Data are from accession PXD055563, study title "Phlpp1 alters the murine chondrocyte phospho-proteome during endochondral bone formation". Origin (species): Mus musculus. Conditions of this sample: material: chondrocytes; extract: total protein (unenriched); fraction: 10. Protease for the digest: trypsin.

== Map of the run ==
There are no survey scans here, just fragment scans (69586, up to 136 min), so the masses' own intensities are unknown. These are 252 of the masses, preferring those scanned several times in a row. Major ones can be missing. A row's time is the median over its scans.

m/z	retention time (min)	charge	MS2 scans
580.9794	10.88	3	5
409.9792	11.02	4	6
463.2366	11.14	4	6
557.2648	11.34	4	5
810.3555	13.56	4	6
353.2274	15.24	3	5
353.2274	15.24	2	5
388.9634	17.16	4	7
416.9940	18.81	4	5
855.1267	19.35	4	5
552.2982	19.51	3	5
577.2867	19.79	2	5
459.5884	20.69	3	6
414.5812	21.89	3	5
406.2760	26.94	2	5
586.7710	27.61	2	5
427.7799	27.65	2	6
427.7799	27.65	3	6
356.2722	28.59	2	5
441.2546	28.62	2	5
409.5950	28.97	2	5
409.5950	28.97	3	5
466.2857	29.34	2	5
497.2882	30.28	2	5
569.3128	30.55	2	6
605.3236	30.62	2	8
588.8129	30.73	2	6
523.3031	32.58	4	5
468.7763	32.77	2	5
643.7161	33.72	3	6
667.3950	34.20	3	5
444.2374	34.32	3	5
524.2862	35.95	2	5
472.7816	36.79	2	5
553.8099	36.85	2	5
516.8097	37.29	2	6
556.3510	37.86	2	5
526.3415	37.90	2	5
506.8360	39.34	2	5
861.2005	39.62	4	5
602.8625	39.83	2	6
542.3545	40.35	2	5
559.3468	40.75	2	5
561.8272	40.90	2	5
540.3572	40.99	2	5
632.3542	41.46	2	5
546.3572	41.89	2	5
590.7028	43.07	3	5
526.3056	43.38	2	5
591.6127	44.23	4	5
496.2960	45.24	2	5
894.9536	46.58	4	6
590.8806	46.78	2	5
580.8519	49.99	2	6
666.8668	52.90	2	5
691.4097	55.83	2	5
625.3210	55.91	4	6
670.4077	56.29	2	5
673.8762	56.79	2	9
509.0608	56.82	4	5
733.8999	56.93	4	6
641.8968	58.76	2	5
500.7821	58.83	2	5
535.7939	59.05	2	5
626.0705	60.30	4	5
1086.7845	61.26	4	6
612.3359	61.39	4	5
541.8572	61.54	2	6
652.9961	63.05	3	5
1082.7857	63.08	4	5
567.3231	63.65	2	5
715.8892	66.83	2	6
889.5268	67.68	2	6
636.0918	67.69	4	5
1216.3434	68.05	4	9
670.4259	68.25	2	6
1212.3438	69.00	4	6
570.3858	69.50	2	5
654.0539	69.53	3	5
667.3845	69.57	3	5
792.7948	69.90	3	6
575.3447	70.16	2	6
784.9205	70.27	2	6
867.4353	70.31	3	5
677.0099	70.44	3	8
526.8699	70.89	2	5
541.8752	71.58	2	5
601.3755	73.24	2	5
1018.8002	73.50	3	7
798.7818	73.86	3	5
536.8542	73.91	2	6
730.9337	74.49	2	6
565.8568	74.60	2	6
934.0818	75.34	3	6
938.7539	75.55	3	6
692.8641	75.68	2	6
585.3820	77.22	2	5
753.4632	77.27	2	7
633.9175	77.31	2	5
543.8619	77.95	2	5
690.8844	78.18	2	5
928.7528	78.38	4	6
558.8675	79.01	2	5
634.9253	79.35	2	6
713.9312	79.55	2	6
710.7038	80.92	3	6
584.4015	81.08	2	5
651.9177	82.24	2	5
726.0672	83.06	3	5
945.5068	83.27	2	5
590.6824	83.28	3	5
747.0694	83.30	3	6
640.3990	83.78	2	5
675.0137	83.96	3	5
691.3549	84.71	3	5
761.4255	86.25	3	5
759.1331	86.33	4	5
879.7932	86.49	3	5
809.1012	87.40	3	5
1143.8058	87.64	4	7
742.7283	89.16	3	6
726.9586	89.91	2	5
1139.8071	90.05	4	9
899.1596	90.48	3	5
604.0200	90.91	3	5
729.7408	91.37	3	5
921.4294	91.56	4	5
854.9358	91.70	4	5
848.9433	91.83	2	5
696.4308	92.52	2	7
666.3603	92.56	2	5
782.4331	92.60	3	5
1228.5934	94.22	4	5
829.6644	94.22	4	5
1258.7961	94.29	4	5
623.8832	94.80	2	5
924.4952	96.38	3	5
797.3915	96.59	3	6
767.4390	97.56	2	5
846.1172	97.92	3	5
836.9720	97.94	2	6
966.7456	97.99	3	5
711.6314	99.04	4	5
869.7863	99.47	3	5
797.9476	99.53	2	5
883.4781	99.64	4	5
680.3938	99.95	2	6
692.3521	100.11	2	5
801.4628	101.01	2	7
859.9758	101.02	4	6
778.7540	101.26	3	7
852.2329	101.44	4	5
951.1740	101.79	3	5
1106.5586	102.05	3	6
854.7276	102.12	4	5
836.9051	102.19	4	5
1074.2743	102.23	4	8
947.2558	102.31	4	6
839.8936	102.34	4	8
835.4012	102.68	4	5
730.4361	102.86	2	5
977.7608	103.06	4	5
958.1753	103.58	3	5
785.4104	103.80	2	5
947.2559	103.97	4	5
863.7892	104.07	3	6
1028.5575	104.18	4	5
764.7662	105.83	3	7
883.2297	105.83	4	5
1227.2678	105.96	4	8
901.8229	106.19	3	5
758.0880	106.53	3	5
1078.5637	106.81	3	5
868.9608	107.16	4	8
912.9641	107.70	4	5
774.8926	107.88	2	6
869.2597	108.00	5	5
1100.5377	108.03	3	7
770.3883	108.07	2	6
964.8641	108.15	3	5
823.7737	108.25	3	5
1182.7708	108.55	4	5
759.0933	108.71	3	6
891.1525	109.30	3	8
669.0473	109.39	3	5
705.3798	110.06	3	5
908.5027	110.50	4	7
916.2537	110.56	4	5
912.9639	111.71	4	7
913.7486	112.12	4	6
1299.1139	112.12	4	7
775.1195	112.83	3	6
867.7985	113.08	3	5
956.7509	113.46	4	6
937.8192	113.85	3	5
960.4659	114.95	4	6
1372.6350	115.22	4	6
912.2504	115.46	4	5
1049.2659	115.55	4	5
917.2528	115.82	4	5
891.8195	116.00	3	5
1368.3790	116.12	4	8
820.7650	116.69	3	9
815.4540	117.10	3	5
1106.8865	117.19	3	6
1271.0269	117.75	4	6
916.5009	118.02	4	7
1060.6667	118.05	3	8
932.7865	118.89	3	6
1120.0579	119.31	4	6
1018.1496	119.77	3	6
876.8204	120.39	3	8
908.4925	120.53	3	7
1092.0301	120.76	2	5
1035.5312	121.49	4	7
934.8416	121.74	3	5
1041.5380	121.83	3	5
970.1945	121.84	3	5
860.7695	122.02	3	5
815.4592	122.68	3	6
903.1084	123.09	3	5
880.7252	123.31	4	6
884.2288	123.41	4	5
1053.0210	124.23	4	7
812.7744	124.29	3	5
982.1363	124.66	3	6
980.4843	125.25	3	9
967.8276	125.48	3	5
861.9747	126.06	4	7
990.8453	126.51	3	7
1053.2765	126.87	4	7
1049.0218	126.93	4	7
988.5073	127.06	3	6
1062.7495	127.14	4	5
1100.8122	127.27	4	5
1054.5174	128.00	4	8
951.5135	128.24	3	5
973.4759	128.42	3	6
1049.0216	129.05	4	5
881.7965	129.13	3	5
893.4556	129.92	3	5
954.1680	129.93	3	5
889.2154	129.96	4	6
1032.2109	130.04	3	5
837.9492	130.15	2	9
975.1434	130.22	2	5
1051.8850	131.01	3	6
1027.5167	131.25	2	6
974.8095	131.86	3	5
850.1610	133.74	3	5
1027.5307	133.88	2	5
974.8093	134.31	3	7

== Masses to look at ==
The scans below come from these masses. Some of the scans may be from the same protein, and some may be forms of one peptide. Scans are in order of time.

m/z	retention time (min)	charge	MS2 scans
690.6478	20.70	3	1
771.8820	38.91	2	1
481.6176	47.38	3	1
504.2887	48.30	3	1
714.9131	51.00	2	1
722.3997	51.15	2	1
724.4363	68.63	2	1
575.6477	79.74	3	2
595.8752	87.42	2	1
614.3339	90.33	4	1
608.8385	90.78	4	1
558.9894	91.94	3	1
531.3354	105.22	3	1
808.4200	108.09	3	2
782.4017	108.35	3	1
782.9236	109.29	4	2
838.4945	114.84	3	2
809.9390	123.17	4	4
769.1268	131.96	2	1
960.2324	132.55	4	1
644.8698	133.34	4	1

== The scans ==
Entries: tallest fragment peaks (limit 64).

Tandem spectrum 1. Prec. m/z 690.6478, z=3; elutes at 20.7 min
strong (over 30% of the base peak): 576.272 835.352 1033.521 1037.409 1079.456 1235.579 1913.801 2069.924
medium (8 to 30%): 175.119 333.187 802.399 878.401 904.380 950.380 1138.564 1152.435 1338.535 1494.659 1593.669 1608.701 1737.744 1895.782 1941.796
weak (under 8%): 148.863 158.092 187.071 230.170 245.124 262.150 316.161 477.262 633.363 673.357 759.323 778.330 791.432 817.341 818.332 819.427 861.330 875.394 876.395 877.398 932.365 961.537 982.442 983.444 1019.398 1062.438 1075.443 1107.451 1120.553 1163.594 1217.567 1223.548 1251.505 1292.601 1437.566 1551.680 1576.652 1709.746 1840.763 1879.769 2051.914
Assignment: [+304.2071]-GDRGEVDSN[+0.9840]GSDGGEASR - firm, 99%
Source protein: Lysine-specific demethylase 3B (Kdm3b, Q6ZPY7)
Assignments: 175.119 (y1) | 262.150 (y2) | 333.187 (y3) | 576.272 (y6) | 778.330 (y8) | 835.352 (y9) | 950.380 (y10) | 1037.409 (y11) | 1152.435 (y12) | 1251.505 (y13) | 1437.566 (y15) | 1593.669 (y16) | 477.262 (b2) | 633.363 (b3) | 819.427 (b5) | 1033.521 (b7) | 1120.553 (b8) | 1235.579 (b9) | 1292.601 (b10) | 1494.659 (b12) | 1551.680 (b13) | 1608.701 (b14) | 1737.744 (b15) | 158.092 (y1-NH3) | 245.124 (y2-NH3) | 316.161 (y3-NH3) | 817.341 (y9-H2O) | 818.332 (y9-NH3) | 932.365 (y10-H2O) | 1019.398 (y11-H2O) | 1576.652 (y16-NH3) | 673.357 (b4-NH3) | 802.399 (b5-NH3) | 1217.567 (b9-H2O) | 791.432 (a5) | 1709.746 (a15) | 2069.924 (parent) | 187.071 (internal GE)

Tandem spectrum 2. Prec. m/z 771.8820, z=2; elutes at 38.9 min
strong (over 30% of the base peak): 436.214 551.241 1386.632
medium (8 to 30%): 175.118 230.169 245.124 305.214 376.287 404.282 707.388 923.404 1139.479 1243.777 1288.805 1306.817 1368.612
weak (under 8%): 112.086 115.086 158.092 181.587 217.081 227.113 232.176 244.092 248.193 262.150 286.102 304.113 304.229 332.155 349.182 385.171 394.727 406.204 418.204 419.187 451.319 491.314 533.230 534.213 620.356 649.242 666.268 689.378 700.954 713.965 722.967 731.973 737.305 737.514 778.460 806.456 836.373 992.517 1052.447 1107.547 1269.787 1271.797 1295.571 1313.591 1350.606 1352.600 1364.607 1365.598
Assignment: [+304.2071]-VSESVADDSSSR - firm, 99%
Source protein: Lysine-specific demethylase 3B (Kdm3b, Q6ZPY7)
Assignments: 175.118 (y1) | 262.150 (y2) | 349.182 (y3) | 436.214 (y4) | 551.241 (y5) | 666.268 (y6) | 737.305 (y7) | 836.373 (y8) | 923.404 (y9) | 1052.447 (y10) | 1139.479 (y11) | 404.282 (b1) | 491.314 (b2) | 620.356 (b3) | 707.388 (b4) | 806.456 (b5) | 992.517 (b7) | 1107.547 (b8) | 158.092 (y1-NH3) | 245.124 (y2-NH3) | 332.155 (y3-NH3) | 418.204 (y4-H2O) | 419.187 (y4-NH3) | 533.230 (y5-H2O) | 534.213 (y5-NH3) | 649.242 (y6-NH3) | 689.378 (b4-H2O) | 376.287 (a1) | 778.460 (a5) | 217.081 (internal SE) | 286.102 (internal SES-H2O) | 304.113 (internal SES) | 112.086 (imm. R-NH3) | 305.214 (cleaved tag)

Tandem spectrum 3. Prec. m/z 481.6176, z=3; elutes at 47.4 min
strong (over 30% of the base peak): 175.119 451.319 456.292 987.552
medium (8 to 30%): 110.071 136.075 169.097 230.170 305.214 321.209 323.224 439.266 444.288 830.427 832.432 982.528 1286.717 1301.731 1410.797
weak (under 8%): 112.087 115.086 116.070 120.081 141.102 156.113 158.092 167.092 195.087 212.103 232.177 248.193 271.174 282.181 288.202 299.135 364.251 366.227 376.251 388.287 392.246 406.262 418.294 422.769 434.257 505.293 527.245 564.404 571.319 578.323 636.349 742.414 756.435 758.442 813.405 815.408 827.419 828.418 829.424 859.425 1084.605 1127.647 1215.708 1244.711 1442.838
Assignment: [+304.2071]-RPNSIDPALR - firm, 99%
Source protein: Transitional endoplasmic reticulum ATPase (Vcp, Q01853)
Assignments: 175.119 (y1) | 288.202 (y2) | 456.292 (y4) | 571.319 (y5) | 982.528 (y9) | 987.552 (b6) | 1084.605 (b7) | 578.323 (b8 2+) | 158.092 (y1-NH3) | 271.174 (y2-NH3) | 439.266 (y4-NH3) | 742.414 (b4-NH3) | 1442.838 (parent) | 282.181 (internal PAL) | 299.135 (internal PNS) | 527.245 (internal PNSID) | 112.087 (imm. R-NH3) | 305.214 (cleaved tag)

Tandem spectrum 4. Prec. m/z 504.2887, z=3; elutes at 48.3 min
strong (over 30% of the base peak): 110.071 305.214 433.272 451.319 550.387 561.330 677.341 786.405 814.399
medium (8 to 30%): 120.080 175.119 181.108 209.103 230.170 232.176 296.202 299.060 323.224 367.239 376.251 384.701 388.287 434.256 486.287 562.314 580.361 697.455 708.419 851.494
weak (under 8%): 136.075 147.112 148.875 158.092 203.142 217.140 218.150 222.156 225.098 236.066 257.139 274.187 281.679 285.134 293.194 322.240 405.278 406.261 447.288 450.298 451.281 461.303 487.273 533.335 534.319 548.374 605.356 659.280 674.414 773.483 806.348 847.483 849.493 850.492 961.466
Assignment: [+304.2071]-EQDHFVK[+304.2071] - firm, 99%
Source protein: Pleckstrin homology-like domain family B member 2 (Phldb2, Q8K1N2)
Assignments: 451.319 (y1) | 550.387 (y2) | 697.455 (y3) | 434.256 (b1) | 562.314 (b2) | 677.341 (b3) | 814.399 (b4) | 961.466 (b5) | 406.261 (a1) | 534.319 (a2) | 786.405 (a4) | 257.139 (internal HF-CO) | 285.134 (internal HF) | 110.071 (imm. H) | 120.080 (imm. F) | 305.214 (cleaved tag)

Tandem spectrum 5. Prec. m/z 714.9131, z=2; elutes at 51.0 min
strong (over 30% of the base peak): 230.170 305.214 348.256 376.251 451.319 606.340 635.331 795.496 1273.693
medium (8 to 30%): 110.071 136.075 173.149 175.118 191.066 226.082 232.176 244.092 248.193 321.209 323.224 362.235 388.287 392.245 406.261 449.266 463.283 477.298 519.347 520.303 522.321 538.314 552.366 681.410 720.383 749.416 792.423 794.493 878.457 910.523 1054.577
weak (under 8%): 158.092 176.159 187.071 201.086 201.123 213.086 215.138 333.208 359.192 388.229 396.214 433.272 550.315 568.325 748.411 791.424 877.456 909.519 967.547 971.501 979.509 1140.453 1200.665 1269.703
Assignment: [+304.2071]-ASGN[+0.9840]LETK[+304.2071] - good, 90%; alternatively [+304.2071]-ASGN[+0.9840]IETK[+304.2071] - speculative, 10%
Mass alone cannot separate the I and L versions.
Source protein: Non-selective voltage-gated ion channel VDAC3 (Vdac3, Q60931) (or a close relative)
Assignments for the leading candidate: 451.319 (y1) | 552.366 (y2) | 681.410 (y3) | 794.493 (y4) | 909.519 (y5) | 376.251 (b1) | 463.283 (b2) | 520.303 (b3) | 635.331 (b4) | 748.411 (b5) | 877.456 (b6) | 348.256 (a1) | 305.214 (cleaved tag)

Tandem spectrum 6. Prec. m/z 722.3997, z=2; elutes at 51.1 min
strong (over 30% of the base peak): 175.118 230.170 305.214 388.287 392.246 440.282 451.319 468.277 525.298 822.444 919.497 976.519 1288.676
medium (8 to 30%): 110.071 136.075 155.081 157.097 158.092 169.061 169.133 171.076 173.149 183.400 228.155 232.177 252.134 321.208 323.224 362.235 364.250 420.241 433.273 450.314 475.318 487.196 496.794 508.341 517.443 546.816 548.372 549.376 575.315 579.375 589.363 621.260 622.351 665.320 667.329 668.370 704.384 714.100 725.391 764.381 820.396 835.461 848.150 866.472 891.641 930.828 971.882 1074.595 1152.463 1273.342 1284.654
Assignment: [+304.2071]-YGPPGC[+57.0215]GK[+304.2071] - firm, 99%
Source protein: Transitional endoplasmic reticulum ATPase (Vcp, Q01853) (or a close relative)
Assignments: 451.319 (y1) | 508.341 (y2) | 668.370 (y3) | 725.391 (y4) | 822.444 (y5) | 919.497 (y6) | 976.519 (y7) | 468.277 (b1) | 525.298 (b2) | 622.351 (b3) | 440.282 (a1) | 252.134 (internal GPP) | 136.075 (imm. Y) | 305.214 (cleaved tag)

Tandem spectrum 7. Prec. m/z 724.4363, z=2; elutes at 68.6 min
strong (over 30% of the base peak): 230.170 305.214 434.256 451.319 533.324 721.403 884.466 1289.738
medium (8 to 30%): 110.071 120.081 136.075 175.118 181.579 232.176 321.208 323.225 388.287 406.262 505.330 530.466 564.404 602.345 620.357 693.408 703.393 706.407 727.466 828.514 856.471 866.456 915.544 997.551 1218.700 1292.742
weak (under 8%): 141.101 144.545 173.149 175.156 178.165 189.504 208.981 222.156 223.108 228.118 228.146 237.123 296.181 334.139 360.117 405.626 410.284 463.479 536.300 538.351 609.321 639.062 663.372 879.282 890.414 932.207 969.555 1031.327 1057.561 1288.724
Assignment: [+304.2071]-EVSTYIK[+304.2071] - firm, 99%
Source protein: Elongation factor 1-alpha 1 (Eef1a1, P10126)
Assignments: 451.319 (y1) | 564.404 (y2) | 727.466 (y3) | 828.514 (y4) | 915.544 (y5) | 434.256 (b1) | 533.324 (b2) | 620.357 (b3) | 721.403 (b4) | 884.466 (b5) | 997.551 (b6) | 602.345 (b3-H2O) | 703.393 (b4-H2O) | 866.456 (b5-H2O) | 406.262 (a1) | 505.330 (a2) | 693.408 (a4) | 856.471 (a5) | 969.555 (a6) | 136.075 (imm. Y) | 305.214 (cleaved tag)

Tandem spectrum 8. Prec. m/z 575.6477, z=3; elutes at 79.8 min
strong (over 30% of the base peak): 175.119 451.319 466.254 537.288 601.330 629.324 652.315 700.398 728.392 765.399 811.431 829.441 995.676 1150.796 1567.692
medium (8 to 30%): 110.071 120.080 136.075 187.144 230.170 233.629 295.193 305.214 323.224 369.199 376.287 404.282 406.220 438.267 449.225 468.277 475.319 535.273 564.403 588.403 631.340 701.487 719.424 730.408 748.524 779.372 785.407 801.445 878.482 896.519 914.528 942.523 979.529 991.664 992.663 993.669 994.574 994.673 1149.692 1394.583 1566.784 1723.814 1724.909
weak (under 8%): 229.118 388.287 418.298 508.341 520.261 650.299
Assignment: no reliable match

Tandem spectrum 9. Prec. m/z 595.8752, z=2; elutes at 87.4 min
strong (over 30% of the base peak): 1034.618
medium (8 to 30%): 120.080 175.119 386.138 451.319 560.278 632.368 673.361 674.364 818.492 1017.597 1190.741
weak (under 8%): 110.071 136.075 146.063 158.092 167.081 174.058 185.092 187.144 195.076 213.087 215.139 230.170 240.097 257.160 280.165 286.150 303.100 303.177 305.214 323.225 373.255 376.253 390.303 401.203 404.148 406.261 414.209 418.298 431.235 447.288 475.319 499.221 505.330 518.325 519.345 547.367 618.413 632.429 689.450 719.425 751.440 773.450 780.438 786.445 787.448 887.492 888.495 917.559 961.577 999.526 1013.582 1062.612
Assignment: [+304.2071]-LSIAEVVR - firm, 99%
Source protein: Cyclin-G-associated kinase (Gak, Q99KY4)
Assignments: 175.119 (y1) | 373.255 (y3) | 773.450 (y7) | 418.298 (b1) | 505.330 (b2) | 618.413 (b3) | 689.450 (b4) | 818.492 (b5) | 917.559 (b6) | 158.092 (y1-NH3) | 257.160 (y2-NH3) | 390.303 (a1) | 1190.741 (parent) | 305.214 (cleaved tag)

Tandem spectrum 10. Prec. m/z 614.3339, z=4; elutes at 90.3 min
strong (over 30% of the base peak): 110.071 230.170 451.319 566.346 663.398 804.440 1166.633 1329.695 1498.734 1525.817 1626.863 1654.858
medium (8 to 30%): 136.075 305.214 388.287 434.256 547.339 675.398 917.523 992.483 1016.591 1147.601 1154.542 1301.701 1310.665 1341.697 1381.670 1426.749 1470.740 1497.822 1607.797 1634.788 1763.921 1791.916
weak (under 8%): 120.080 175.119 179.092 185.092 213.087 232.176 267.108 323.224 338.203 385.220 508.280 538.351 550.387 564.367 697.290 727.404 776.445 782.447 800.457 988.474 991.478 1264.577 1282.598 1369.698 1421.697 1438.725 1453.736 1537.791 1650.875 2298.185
Assignment: no peptide assigned

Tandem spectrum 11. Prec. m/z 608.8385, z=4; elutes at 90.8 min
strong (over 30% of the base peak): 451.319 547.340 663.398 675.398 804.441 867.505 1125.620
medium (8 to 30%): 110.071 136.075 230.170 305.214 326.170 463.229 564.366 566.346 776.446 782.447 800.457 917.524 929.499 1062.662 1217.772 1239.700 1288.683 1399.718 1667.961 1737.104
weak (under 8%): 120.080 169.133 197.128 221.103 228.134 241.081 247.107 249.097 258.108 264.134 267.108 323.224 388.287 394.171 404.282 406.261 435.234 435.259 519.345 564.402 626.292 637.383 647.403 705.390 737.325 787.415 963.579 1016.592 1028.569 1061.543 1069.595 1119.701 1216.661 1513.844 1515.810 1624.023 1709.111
Assignment: [+304.2071]-ELQELVQYPVEHPDK[+304.2071] - firm, 99%
Source protein: Transitional endoplasmic reticulum ATPase (Vcp, Q01853)
Assignments: 451.319 (y1) | 566.346 (y2) | 663.398 (y3) | 800.457 (y4) | 929.499 (y5) | 1028.569 (y6) | 1125.620 (y7) | 1288.683 (y8) | 1515.810 (y10) | 547.340 (b2) | 675.398 (b3) | 804.441 (b4) | 917.524 (b5) | 1016.592 (b6) | 782.447 (y4-H2O) | 1399.718 (y9-NH3) | 787.415 (b4-NH3) | 406.261 (a1) | 519.345 (a2) | 647.403 (a3) | 776.446 (a4) | 1216.661 (parent 2+) | 169.133 (internal PV-CO) | 197.128 (internal PV) | 228.134 (internal VQ) | 249.097 (internal EH-H2O) | 258.108 (internal QE) | 267.108 (internal EH) | 326.170 (internal PVE) | 463.229 (internal PVEH) | 110.071 (imm. H) | 136.075 (imm. Y) | 305.214 (cleaved tag)

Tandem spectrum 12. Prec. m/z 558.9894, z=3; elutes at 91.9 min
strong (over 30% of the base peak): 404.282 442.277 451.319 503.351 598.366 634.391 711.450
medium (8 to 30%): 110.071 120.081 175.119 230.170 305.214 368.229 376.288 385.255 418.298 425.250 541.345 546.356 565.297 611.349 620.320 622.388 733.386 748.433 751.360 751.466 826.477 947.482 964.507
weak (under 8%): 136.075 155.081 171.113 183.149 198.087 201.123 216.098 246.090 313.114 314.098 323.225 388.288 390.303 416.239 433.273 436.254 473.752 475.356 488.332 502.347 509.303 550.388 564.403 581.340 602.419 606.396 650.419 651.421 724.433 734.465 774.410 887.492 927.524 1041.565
Assignment: [+304.2071]-VVMNTDLGVGPIR - firm, 99%
Source protein: Trafficking protein particle complex subunit 1 (Trappc1, Q5NCF2)
Assignments: 175.119 (y1) | 385.255 (y3) | 442.277 (y4) | 541.345 (y5) | 598.366 (y6) | 711.450 (y7) | 826.477 (y8) | 927.524 (y9) | 1041.565 (y10) | 404.282 (b1) | 503.351 (b2) | 634.391 (b3) | 748.433 (b4) | 964.507 (b6) | 368.229 (y3-NH3) | 425.250 (y4-NH3) | 581.340 (y6-NH3) | 947.482 (b6-NH3) | 376.288 (a1) | 475.356 (a2) | 606.396 (a3) | 155.081 (internal GP) | 171.113 (internal LG) | 198.087 (internal NT-H2O) | 216.098 (internal NT) | 246.090 (internal MN) | 305.214 (cleaved tag)

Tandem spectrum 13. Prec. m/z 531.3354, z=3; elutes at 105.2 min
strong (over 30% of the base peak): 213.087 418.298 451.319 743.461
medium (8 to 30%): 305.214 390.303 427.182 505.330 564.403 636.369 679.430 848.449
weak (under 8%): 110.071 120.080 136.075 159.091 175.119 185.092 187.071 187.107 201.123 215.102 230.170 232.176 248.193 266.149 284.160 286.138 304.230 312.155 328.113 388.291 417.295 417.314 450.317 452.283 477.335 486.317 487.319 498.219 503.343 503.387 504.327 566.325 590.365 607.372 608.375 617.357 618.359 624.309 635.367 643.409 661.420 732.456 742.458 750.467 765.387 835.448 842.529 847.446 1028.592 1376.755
Assignment: [+304.2071]-IIPDVADLK[+304.2071] - firm, 99%
Source protein: Protein EFR3 homolog A (Efr3a, Q8BG67)
Assignments: 451.319 (y1) | 564.403 (y2) | 679.430 (y3) | 750.467 (y4) | 418.298 (b1) | 743.461 (b4) | 842.529 (b5) | 1028.592 (b7) | 661.420 (y3-H2O) | 732.456 (y4-H2O) | 390.303 (a1) | 503.387 (a2) | 185.092 (internal PD-CO) | 187.071 (internal AD) | 187.107 (internal DV-CO) | 213.087 (internal PD) | 215.102 (internal DV) | 286.138 (internal DVA) | 312.155 (internal PDV) | 498.219 (internal PDVAD) | 305.214 (cleaved tag)

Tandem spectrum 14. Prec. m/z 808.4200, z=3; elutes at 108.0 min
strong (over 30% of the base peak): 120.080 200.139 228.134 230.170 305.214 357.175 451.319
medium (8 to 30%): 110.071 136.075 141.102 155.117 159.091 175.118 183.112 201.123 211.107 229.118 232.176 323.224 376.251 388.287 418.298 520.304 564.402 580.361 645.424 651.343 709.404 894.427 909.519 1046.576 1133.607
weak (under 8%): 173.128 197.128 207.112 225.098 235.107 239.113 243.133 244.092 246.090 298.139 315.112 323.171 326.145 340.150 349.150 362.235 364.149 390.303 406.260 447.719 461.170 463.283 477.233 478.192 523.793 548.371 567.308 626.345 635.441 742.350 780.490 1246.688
Assignment: NIEVMNSFELLSHTVEEK[+304.2071] - firm, 99%
Source protein: COP9 signalosome complex subunit 6 (Cops6, O88545)
Assignments: 451.319 (y1) | 580.361 (y2) | 709.404 (y3) | 909.519 (y5) | 1046.576 (y6) | 523.793 (y6 2+) | 1133.607 (y7) | 567.308 (y7 2+) | 1246.688 (y8) | 228.134 (b2) | 357.175 (b3) | 211.107 (b2-NH3) | 340.150 (b3-NH3) | 200.139 (a2) | 173.128 (internal LS-CO) | 183.112 (internal LS-H2O) | 201.123 (internal LS) | 207.112 (internal SF-CO) | 225.098 (internal SH) | 229.118 (internal EV) | 235.107 (internal SF) | 239.113 (internal HT) | 243.133 (internal IE) | 246.090 (internal MN) | 326.145 (internal SHT) | 349.150 (internal NSF) | 364.149 (internal SFE) | 477.233 (internal SFEL) | 478.192 (internal NSFE) | 110.071 (imm. H) | 120.080 (imm. F) | 305.214 (cleaved tag)

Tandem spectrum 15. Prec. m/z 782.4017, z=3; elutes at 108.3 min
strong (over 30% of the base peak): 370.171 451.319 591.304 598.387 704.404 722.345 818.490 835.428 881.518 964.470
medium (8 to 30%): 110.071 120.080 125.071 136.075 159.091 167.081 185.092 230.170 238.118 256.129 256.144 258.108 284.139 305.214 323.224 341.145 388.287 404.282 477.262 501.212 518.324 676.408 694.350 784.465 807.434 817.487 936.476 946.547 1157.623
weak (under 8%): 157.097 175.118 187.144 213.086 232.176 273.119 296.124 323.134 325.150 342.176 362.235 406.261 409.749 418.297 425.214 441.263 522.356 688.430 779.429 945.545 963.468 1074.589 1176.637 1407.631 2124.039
Assignment: [+304.2071]-GDNMLEPSANMPWFK[+304.2071] - firm, 99%
Source protein: Elongation factor 1-alpha 1 (Eef1a1, P10126)
Assignments: 451.319 (y1) | 598.387 (y2) | 784.465 (y3) | 881.518 (y4) | 441.263 (y4 2+) | 362.235 (b1) | 477.262 (b2) | 591.304 (b3) | 722.345 (b4) | 835.428 (b5) | 964.470 (b6) | 694.350 (a4) | 807.434 (a5) | 936.476 (a6) | 157.097 (internal PS-CO) | 167.081 (internal PS-H2O) | 185.092 (internal PS) | 238.118 (internal PSA-H2O) | 256.129 (internal PSA) | 256.144 (internal PW-CO) | 273.119 (internal SAN) | 284.139 (internal PW) | 370.171 (internal PSAN) | 501.212 (internal PSANM) | 120.080 (imm. F) | 159.091 (imm. W) | 305.214 (cleaved tag)

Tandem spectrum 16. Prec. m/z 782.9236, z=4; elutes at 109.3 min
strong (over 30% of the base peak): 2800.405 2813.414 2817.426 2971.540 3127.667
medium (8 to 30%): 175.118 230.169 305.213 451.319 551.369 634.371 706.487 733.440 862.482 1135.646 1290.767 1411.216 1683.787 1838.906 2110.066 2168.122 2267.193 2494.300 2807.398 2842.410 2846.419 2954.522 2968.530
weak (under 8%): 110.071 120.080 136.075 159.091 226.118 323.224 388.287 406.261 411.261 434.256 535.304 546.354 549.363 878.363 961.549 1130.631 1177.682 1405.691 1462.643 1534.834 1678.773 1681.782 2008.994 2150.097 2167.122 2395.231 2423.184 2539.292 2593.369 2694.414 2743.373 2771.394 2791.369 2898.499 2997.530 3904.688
Assignment: [+304.2071]-ETVVEVPQVTWEDIGGLEDVK[+304.2071]R with a sodium ion in place of a proton (+21.982 Da); the site is not settled - good, 90%
Source protein: Transitional endoplasmic reticulum ATPase (Vcp, Q01853)
Assignments: 175.118 (y1) | 706.487 (y3) | 411.261 (y4 2+) | 1177.682 (y8) | 1290.767 (y9) | 2168.122 (y16) | 2267.193 (y17) | 434.256 (b1) | 535.304 (b2) | 634.371 (b3) | 733.440 (b4) | 862.482 (b5) | 961.549 (b6) | 1838.906 (b13) | 2008.994 (b15) | 2423.184 (b19) | 2150.097 (y16-H2O) | 406.261 (a1) | 159.091 (imm. W) | 305.213 (cleaved tag)

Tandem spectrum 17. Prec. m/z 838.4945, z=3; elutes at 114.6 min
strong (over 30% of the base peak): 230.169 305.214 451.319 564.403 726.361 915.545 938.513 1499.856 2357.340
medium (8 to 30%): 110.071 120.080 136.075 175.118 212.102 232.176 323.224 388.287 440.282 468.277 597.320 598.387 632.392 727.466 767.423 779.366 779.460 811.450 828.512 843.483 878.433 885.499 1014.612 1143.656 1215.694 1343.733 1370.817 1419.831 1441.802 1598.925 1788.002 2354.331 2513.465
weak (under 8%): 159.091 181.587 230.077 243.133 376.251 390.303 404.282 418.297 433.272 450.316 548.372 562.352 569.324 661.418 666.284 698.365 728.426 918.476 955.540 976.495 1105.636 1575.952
Compared with scan 7, the neutral mass is about 1065.60 Da heavier. Shared peaks include that scan's y1, y2, y3, y4 and y5. Shifted by that mass: scan 7's b1 to 1499.856 (b7 here), b2 to 1598.925 (b8 here).
Assignment: [+304.2071]-YEEIVK[+304.2071]EVSTYIK[+304.2071] - firm, 99%
Source protein: Elongation factor 1-alpha 1 (Eef1a1, P10126)
Assignments: 451.319 (y1) | 564.403 (y2) | 727.466 (y3) | 828.512 (y4) | 915.545 (y5) | 1014.612 (y6) | 1143.656 (y7) | 1575.952 (y8) | 468.277 (b1) | 597.320 (b2) | 726.361 (b3) | 938.513 (b5) | 1370.817 (b6) | 1499.856 (b7) | 1598.925 (b8) | 843.483 (b9 2+) | 885.499 (b10-NH3 2+) | 440.282 (a1) | 569.324 (a2) | 698.365 (a3) | 2513.465 (parent) | 243.133 (internal EI) | 562.352 (internal K[+304.2071]E) | 661.418 (internal VK[+304.2071]E) | 136.075 (imm. Y) | 305.214 (cleaved tag)

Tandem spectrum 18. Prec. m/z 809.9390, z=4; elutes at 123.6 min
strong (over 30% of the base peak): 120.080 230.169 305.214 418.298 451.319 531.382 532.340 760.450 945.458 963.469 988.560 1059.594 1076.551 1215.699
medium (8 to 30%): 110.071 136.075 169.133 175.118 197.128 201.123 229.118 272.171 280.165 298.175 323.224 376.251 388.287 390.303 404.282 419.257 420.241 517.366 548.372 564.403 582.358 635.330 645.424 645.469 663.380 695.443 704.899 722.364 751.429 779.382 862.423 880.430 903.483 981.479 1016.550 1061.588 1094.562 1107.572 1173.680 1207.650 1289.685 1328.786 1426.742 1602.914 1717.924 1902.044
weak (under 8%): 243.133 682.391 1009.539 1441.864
Assignment: [+304.2071]-DGSASGTTLLEALDC[+57.0215]ILPPTRPTDK[+304.2071] - firm, 99%
Source protein: Elongation factor 1-alpha 1 (Eef1a1, P10126)
Assignments: 451.319 (y1) | 1215.699 (y8) | 1328.786 (y9) | 1441.864 (y10) | 420.241 (b1) | 635.330 (b4) | 722.364 (b5) | 779.382 (b6) | 880.430 (b7) | 981.479 (b8) | 1094.562 (b9) | 1207.650 (b10) | 862.423 (b7-H2O) | 963.469 (b8-H2O) | 1076.551 (b9-H2O) | 305.214 (cleaved tag)

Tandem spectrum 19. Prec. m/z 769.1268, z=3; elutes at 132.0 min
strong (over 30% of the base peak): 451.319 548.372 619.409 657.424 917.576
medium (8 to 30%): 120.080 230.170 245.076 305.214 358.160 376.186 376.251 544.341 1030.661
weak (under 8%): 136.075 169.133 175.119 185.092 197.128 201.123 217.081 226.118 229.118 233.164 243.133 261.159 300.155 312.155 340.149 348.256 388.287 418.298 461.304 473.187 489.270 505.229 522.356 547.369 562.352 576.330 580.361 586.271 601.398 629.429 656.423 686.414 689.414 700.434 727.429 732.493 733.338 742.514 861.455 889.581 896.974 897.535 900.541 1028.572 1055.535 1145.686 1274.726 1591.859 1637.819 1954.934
Assignment: [+304.2071]-APAIIFIDELDAIAPK[+304.2071] - firm, 99%
Source protein: Transitional endoplasmic reticulum ATPase (Vcp, Q01853)
Assignments: 451.319 (y1) | 548.372 (y2) | 619.409 (y3) | 732.493 (y4) | 376.251 (b1) | 544.341 (b3) | 657.424 (b4) | 917.576 (b6) | 1030.661 (b7) | 1145.686 (b8) | 1274.726 (b9) | 601.398 (y3-H2O) | 900.541 (y6-H2O) | 348.256 (a1) | 629.429 (a4) | 889.581 (a6) | 201.123 (internal ID-CO) | 217.081 (internal DE-CO) | 229.118 (internal ID) | 233.164 (internal IF-CO) | 243.133 (internal EL) | 245.076 (internal DE) | 261.159 (internal IF) | 300.155 (internal LDA) | 340.149 (internal IDE-H2O) | 358.160 (internal IDE) | 376.186 (internal FID) | 473.187 (internal DELD) | 489.270 (internal IFID) | 505.229 (internal FIDE) | 120.080 (imm. F) | 305.214 (cleaved tag)

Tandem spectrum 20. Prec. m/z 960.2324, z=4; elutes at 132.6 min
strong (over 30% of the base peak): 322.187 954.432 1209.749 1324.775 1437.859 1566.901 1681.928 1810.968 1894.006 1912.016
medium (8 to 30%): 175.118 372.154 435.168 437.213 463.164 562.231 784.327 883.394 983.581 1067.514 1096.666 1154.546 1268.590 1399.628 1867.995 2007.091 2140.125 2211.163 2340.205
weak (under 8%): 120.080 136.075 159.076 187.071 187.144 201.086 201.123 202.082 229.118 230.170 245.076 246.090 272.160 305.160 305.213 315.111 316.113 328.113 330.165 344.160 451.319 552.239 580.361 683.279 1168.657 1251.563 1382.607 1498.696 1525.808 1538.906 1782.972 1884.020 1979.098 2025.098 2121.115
Assignment: [+304.2071]-K[+304.2071]MDLIDLEDETIDAEVMNSLAVTMDDFR - firm, 99%
Source protein: Transitional endoplasmic reticulum ATPase (Vcp, Q01853)
Assignments: 175.118 (y1) | 322.187 (y2) | 437.213 (y3) | 552.239 (y4) | 683.279 (y5) | 784.327 (y6) | 883.394 (y7) | 954.432 (y8) | 1067.514 (y9) | 1154.546 (y10) | 1268.590 (y11) | 1399.628 (y12) | 1498.696 (y13) | 983.581 (b3) | 1096.666 (b4) | 1209.749 (b5) | 1324.775 (b6) | 1437.859 (b7) | 1566.901 (b8) | 1681.928 (b9) | 1810.968 (b10) | 1912.016 (b11) | 2025.098 (b12) | 2140.125 (b13) | 2211.163 (b14) | 2340.205 (b15) | 305.160 (y2-NH3) | 1251.563 (y11-NH3) | 1382.607 (y12-NH3) | 1894.006 (b11-H2O) | 2007.091 (b12-H2O) | 1538.906 (a8) | 1782.972 (a10) | 1884.020 (a11) | 159.076 (internal DA-CO) | 187.071 (internal DA) | 201.086 (internal AE) | 201.123 (internal SL) | 202.082 (internal NS) | 229.118 (internal DL) | 245.076 (internal ED) | 246.090 (internal MN) | 272.160 (internal SLA) | 316.113 (internal DAE) | 330.165 (internal TID) | 120.080 (imm. F) | 305.213 (cleaved tag)

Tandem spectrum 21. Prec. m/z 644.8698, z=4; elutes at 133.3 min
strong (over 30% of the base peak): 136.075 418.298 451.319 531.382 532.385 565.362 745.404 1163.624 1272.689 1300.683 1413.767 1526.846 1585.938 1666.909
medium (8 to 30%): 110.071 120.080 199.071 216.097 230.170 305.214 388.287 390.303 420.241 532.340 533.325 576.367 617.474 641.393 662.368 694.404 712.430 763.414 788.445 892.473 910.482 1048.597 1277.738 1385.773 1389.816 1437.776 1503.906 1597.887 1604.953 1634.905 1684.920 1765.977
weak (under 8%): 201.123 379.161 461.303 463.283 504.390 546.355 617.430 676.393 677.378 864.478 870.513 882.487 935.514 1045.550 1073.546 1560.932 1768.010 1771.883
Assignment: [+304.2071]-ASLPDFLDHIIASVVENK[+304.2071] - firm, 99%
Source protein: Lysine-specific demethylase 3B (Kdm3b, Q6ZPY7)
Assignments: 451.319 (y1) | 565.362 (y2) | 694.404 (y3) | 463.283 (b2) | 576.367 (b3) | 788.445 (b5) | 935.514 (b6) | 1048.597 (b7) | 1163.624 (b8) | 1300.683 (b9) | 1413.767 (b10) | 1526.846 (b11) | 1597.887 (b12) | 1684.920 (b13) | 676.393 (y3-H2O) | 677.378 (y3-NH3) | 1666.909 (b13-H2O) | 1765.977 (b14-H2O) | 1272.689 (a9) | 1385.773 (a10) | 201.123 (internal SL) | 110.071 (imm. H) | 120.080 (imm. F) | 305.214 (cleaved tag)

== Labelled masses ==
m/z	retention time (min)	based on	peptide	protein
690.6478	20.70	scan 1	[+304.2071]-GDRGEVDSN[+0.9840]GSDGGEASR	Kdm3b
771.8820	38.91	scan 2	[+304.2071]-VSESVADDSSSR	Kdm3b
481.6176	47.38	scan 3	[+304.2071]-RPNSIDPALR	Vcp
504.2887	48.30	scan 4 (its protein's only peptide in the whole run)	[+304.2071]-EQDHFVK[+304.2071]	Phldb2 (rests on one peptide)
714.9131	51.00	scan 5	[+304.2071]-ASGN[+0.9840]LETK[+304.2071]	Vdac3 (or a close relative)
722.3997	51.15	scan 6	[+304.2071]-YGPPGC[+57.0215]GK[+304.2071]	Vcp (or a close relative)
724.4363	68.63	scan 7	[+304.2071]-EVSTYIK[+304.2071]	Eef1a1
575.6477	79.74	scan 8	not assigned	-
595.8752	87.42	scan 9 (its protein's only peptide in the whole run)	[+304.2071]-LSIAEVVR	Gak (rests on one peptide)
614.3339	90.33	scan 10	not assigned	-
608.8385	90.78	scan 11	[+304.2071]-ELQELVQYPVEHPDK[+304.2071]	Vcp
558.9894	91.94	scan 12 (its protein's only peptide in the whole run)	[+304.2071]-VVMNTDLGVGPIR	Trappc1 (rests on one peptide)
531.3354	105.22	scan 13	[+304.2071]-IIPDVADLK[+304.2071]	Efr3a
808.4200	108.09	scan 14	NIEVMNSFELLSHTVEEK[+304.2071]	Cops6
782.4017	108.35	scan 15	[+304.2071]-GDNMLEPSANMPWFK[+304.2071]	Eef1a1
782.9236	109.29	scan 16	[+304.2071]-ETVVEVPQVTWEDIGGLEDVK[+304.2071]R, carrying a sodium ion in place of a proton (+21.982 Da) at an undetermined site	Vcp
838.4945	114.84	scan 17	[+304.2071]-YEEIVK[+304.2071]EVSTYIK[+304.2071]	Eef1a1
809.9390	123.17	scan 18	[+304.2071]-DGSASGTTLLEALDC[+57.0215]ILPPTRPTDK[+304.2071]	Eef1a1
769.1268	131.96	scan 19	[+304.2071]-APAIIFIDELDAIAPK[+304.2071]	Vcp
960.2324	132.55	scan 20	[+304.2071]-K[+304.2071]MDLIDLEDETIDAEVMNSLAVTMDDFR	Vcp
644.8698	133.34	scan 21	[+304.2071]-ASLPDFLDHIIASVVENK[+304.2071]	Kdm3b

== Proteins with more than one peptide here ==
- Scans 1, 2 and 21: 3 peptides of Lysine-specific demethylase 3B (Kdm3b, Q6ZPY7). These scans cover residues 305-322, 544-555 and 1331-1348 of its 1762 residues.
- Scans 3, 6, 11, 16, 19 and 20: 6 peptides of Transitional endoplasmic reticulum ATPase (Vcp, Q01853). These scans cover residues 297-312, 349-358, 426-453, 466-502 and 517-524 of its 806 residues. 1 of the peptides could also come from a close relative.
- Scans 7, 15, 17 and 18: 4 peptides of Elongation factor 1-alpha 1 (Eef1a1, P10126). These scans cover residues 167-179, 198-212 and 220-244 of its 462 residues.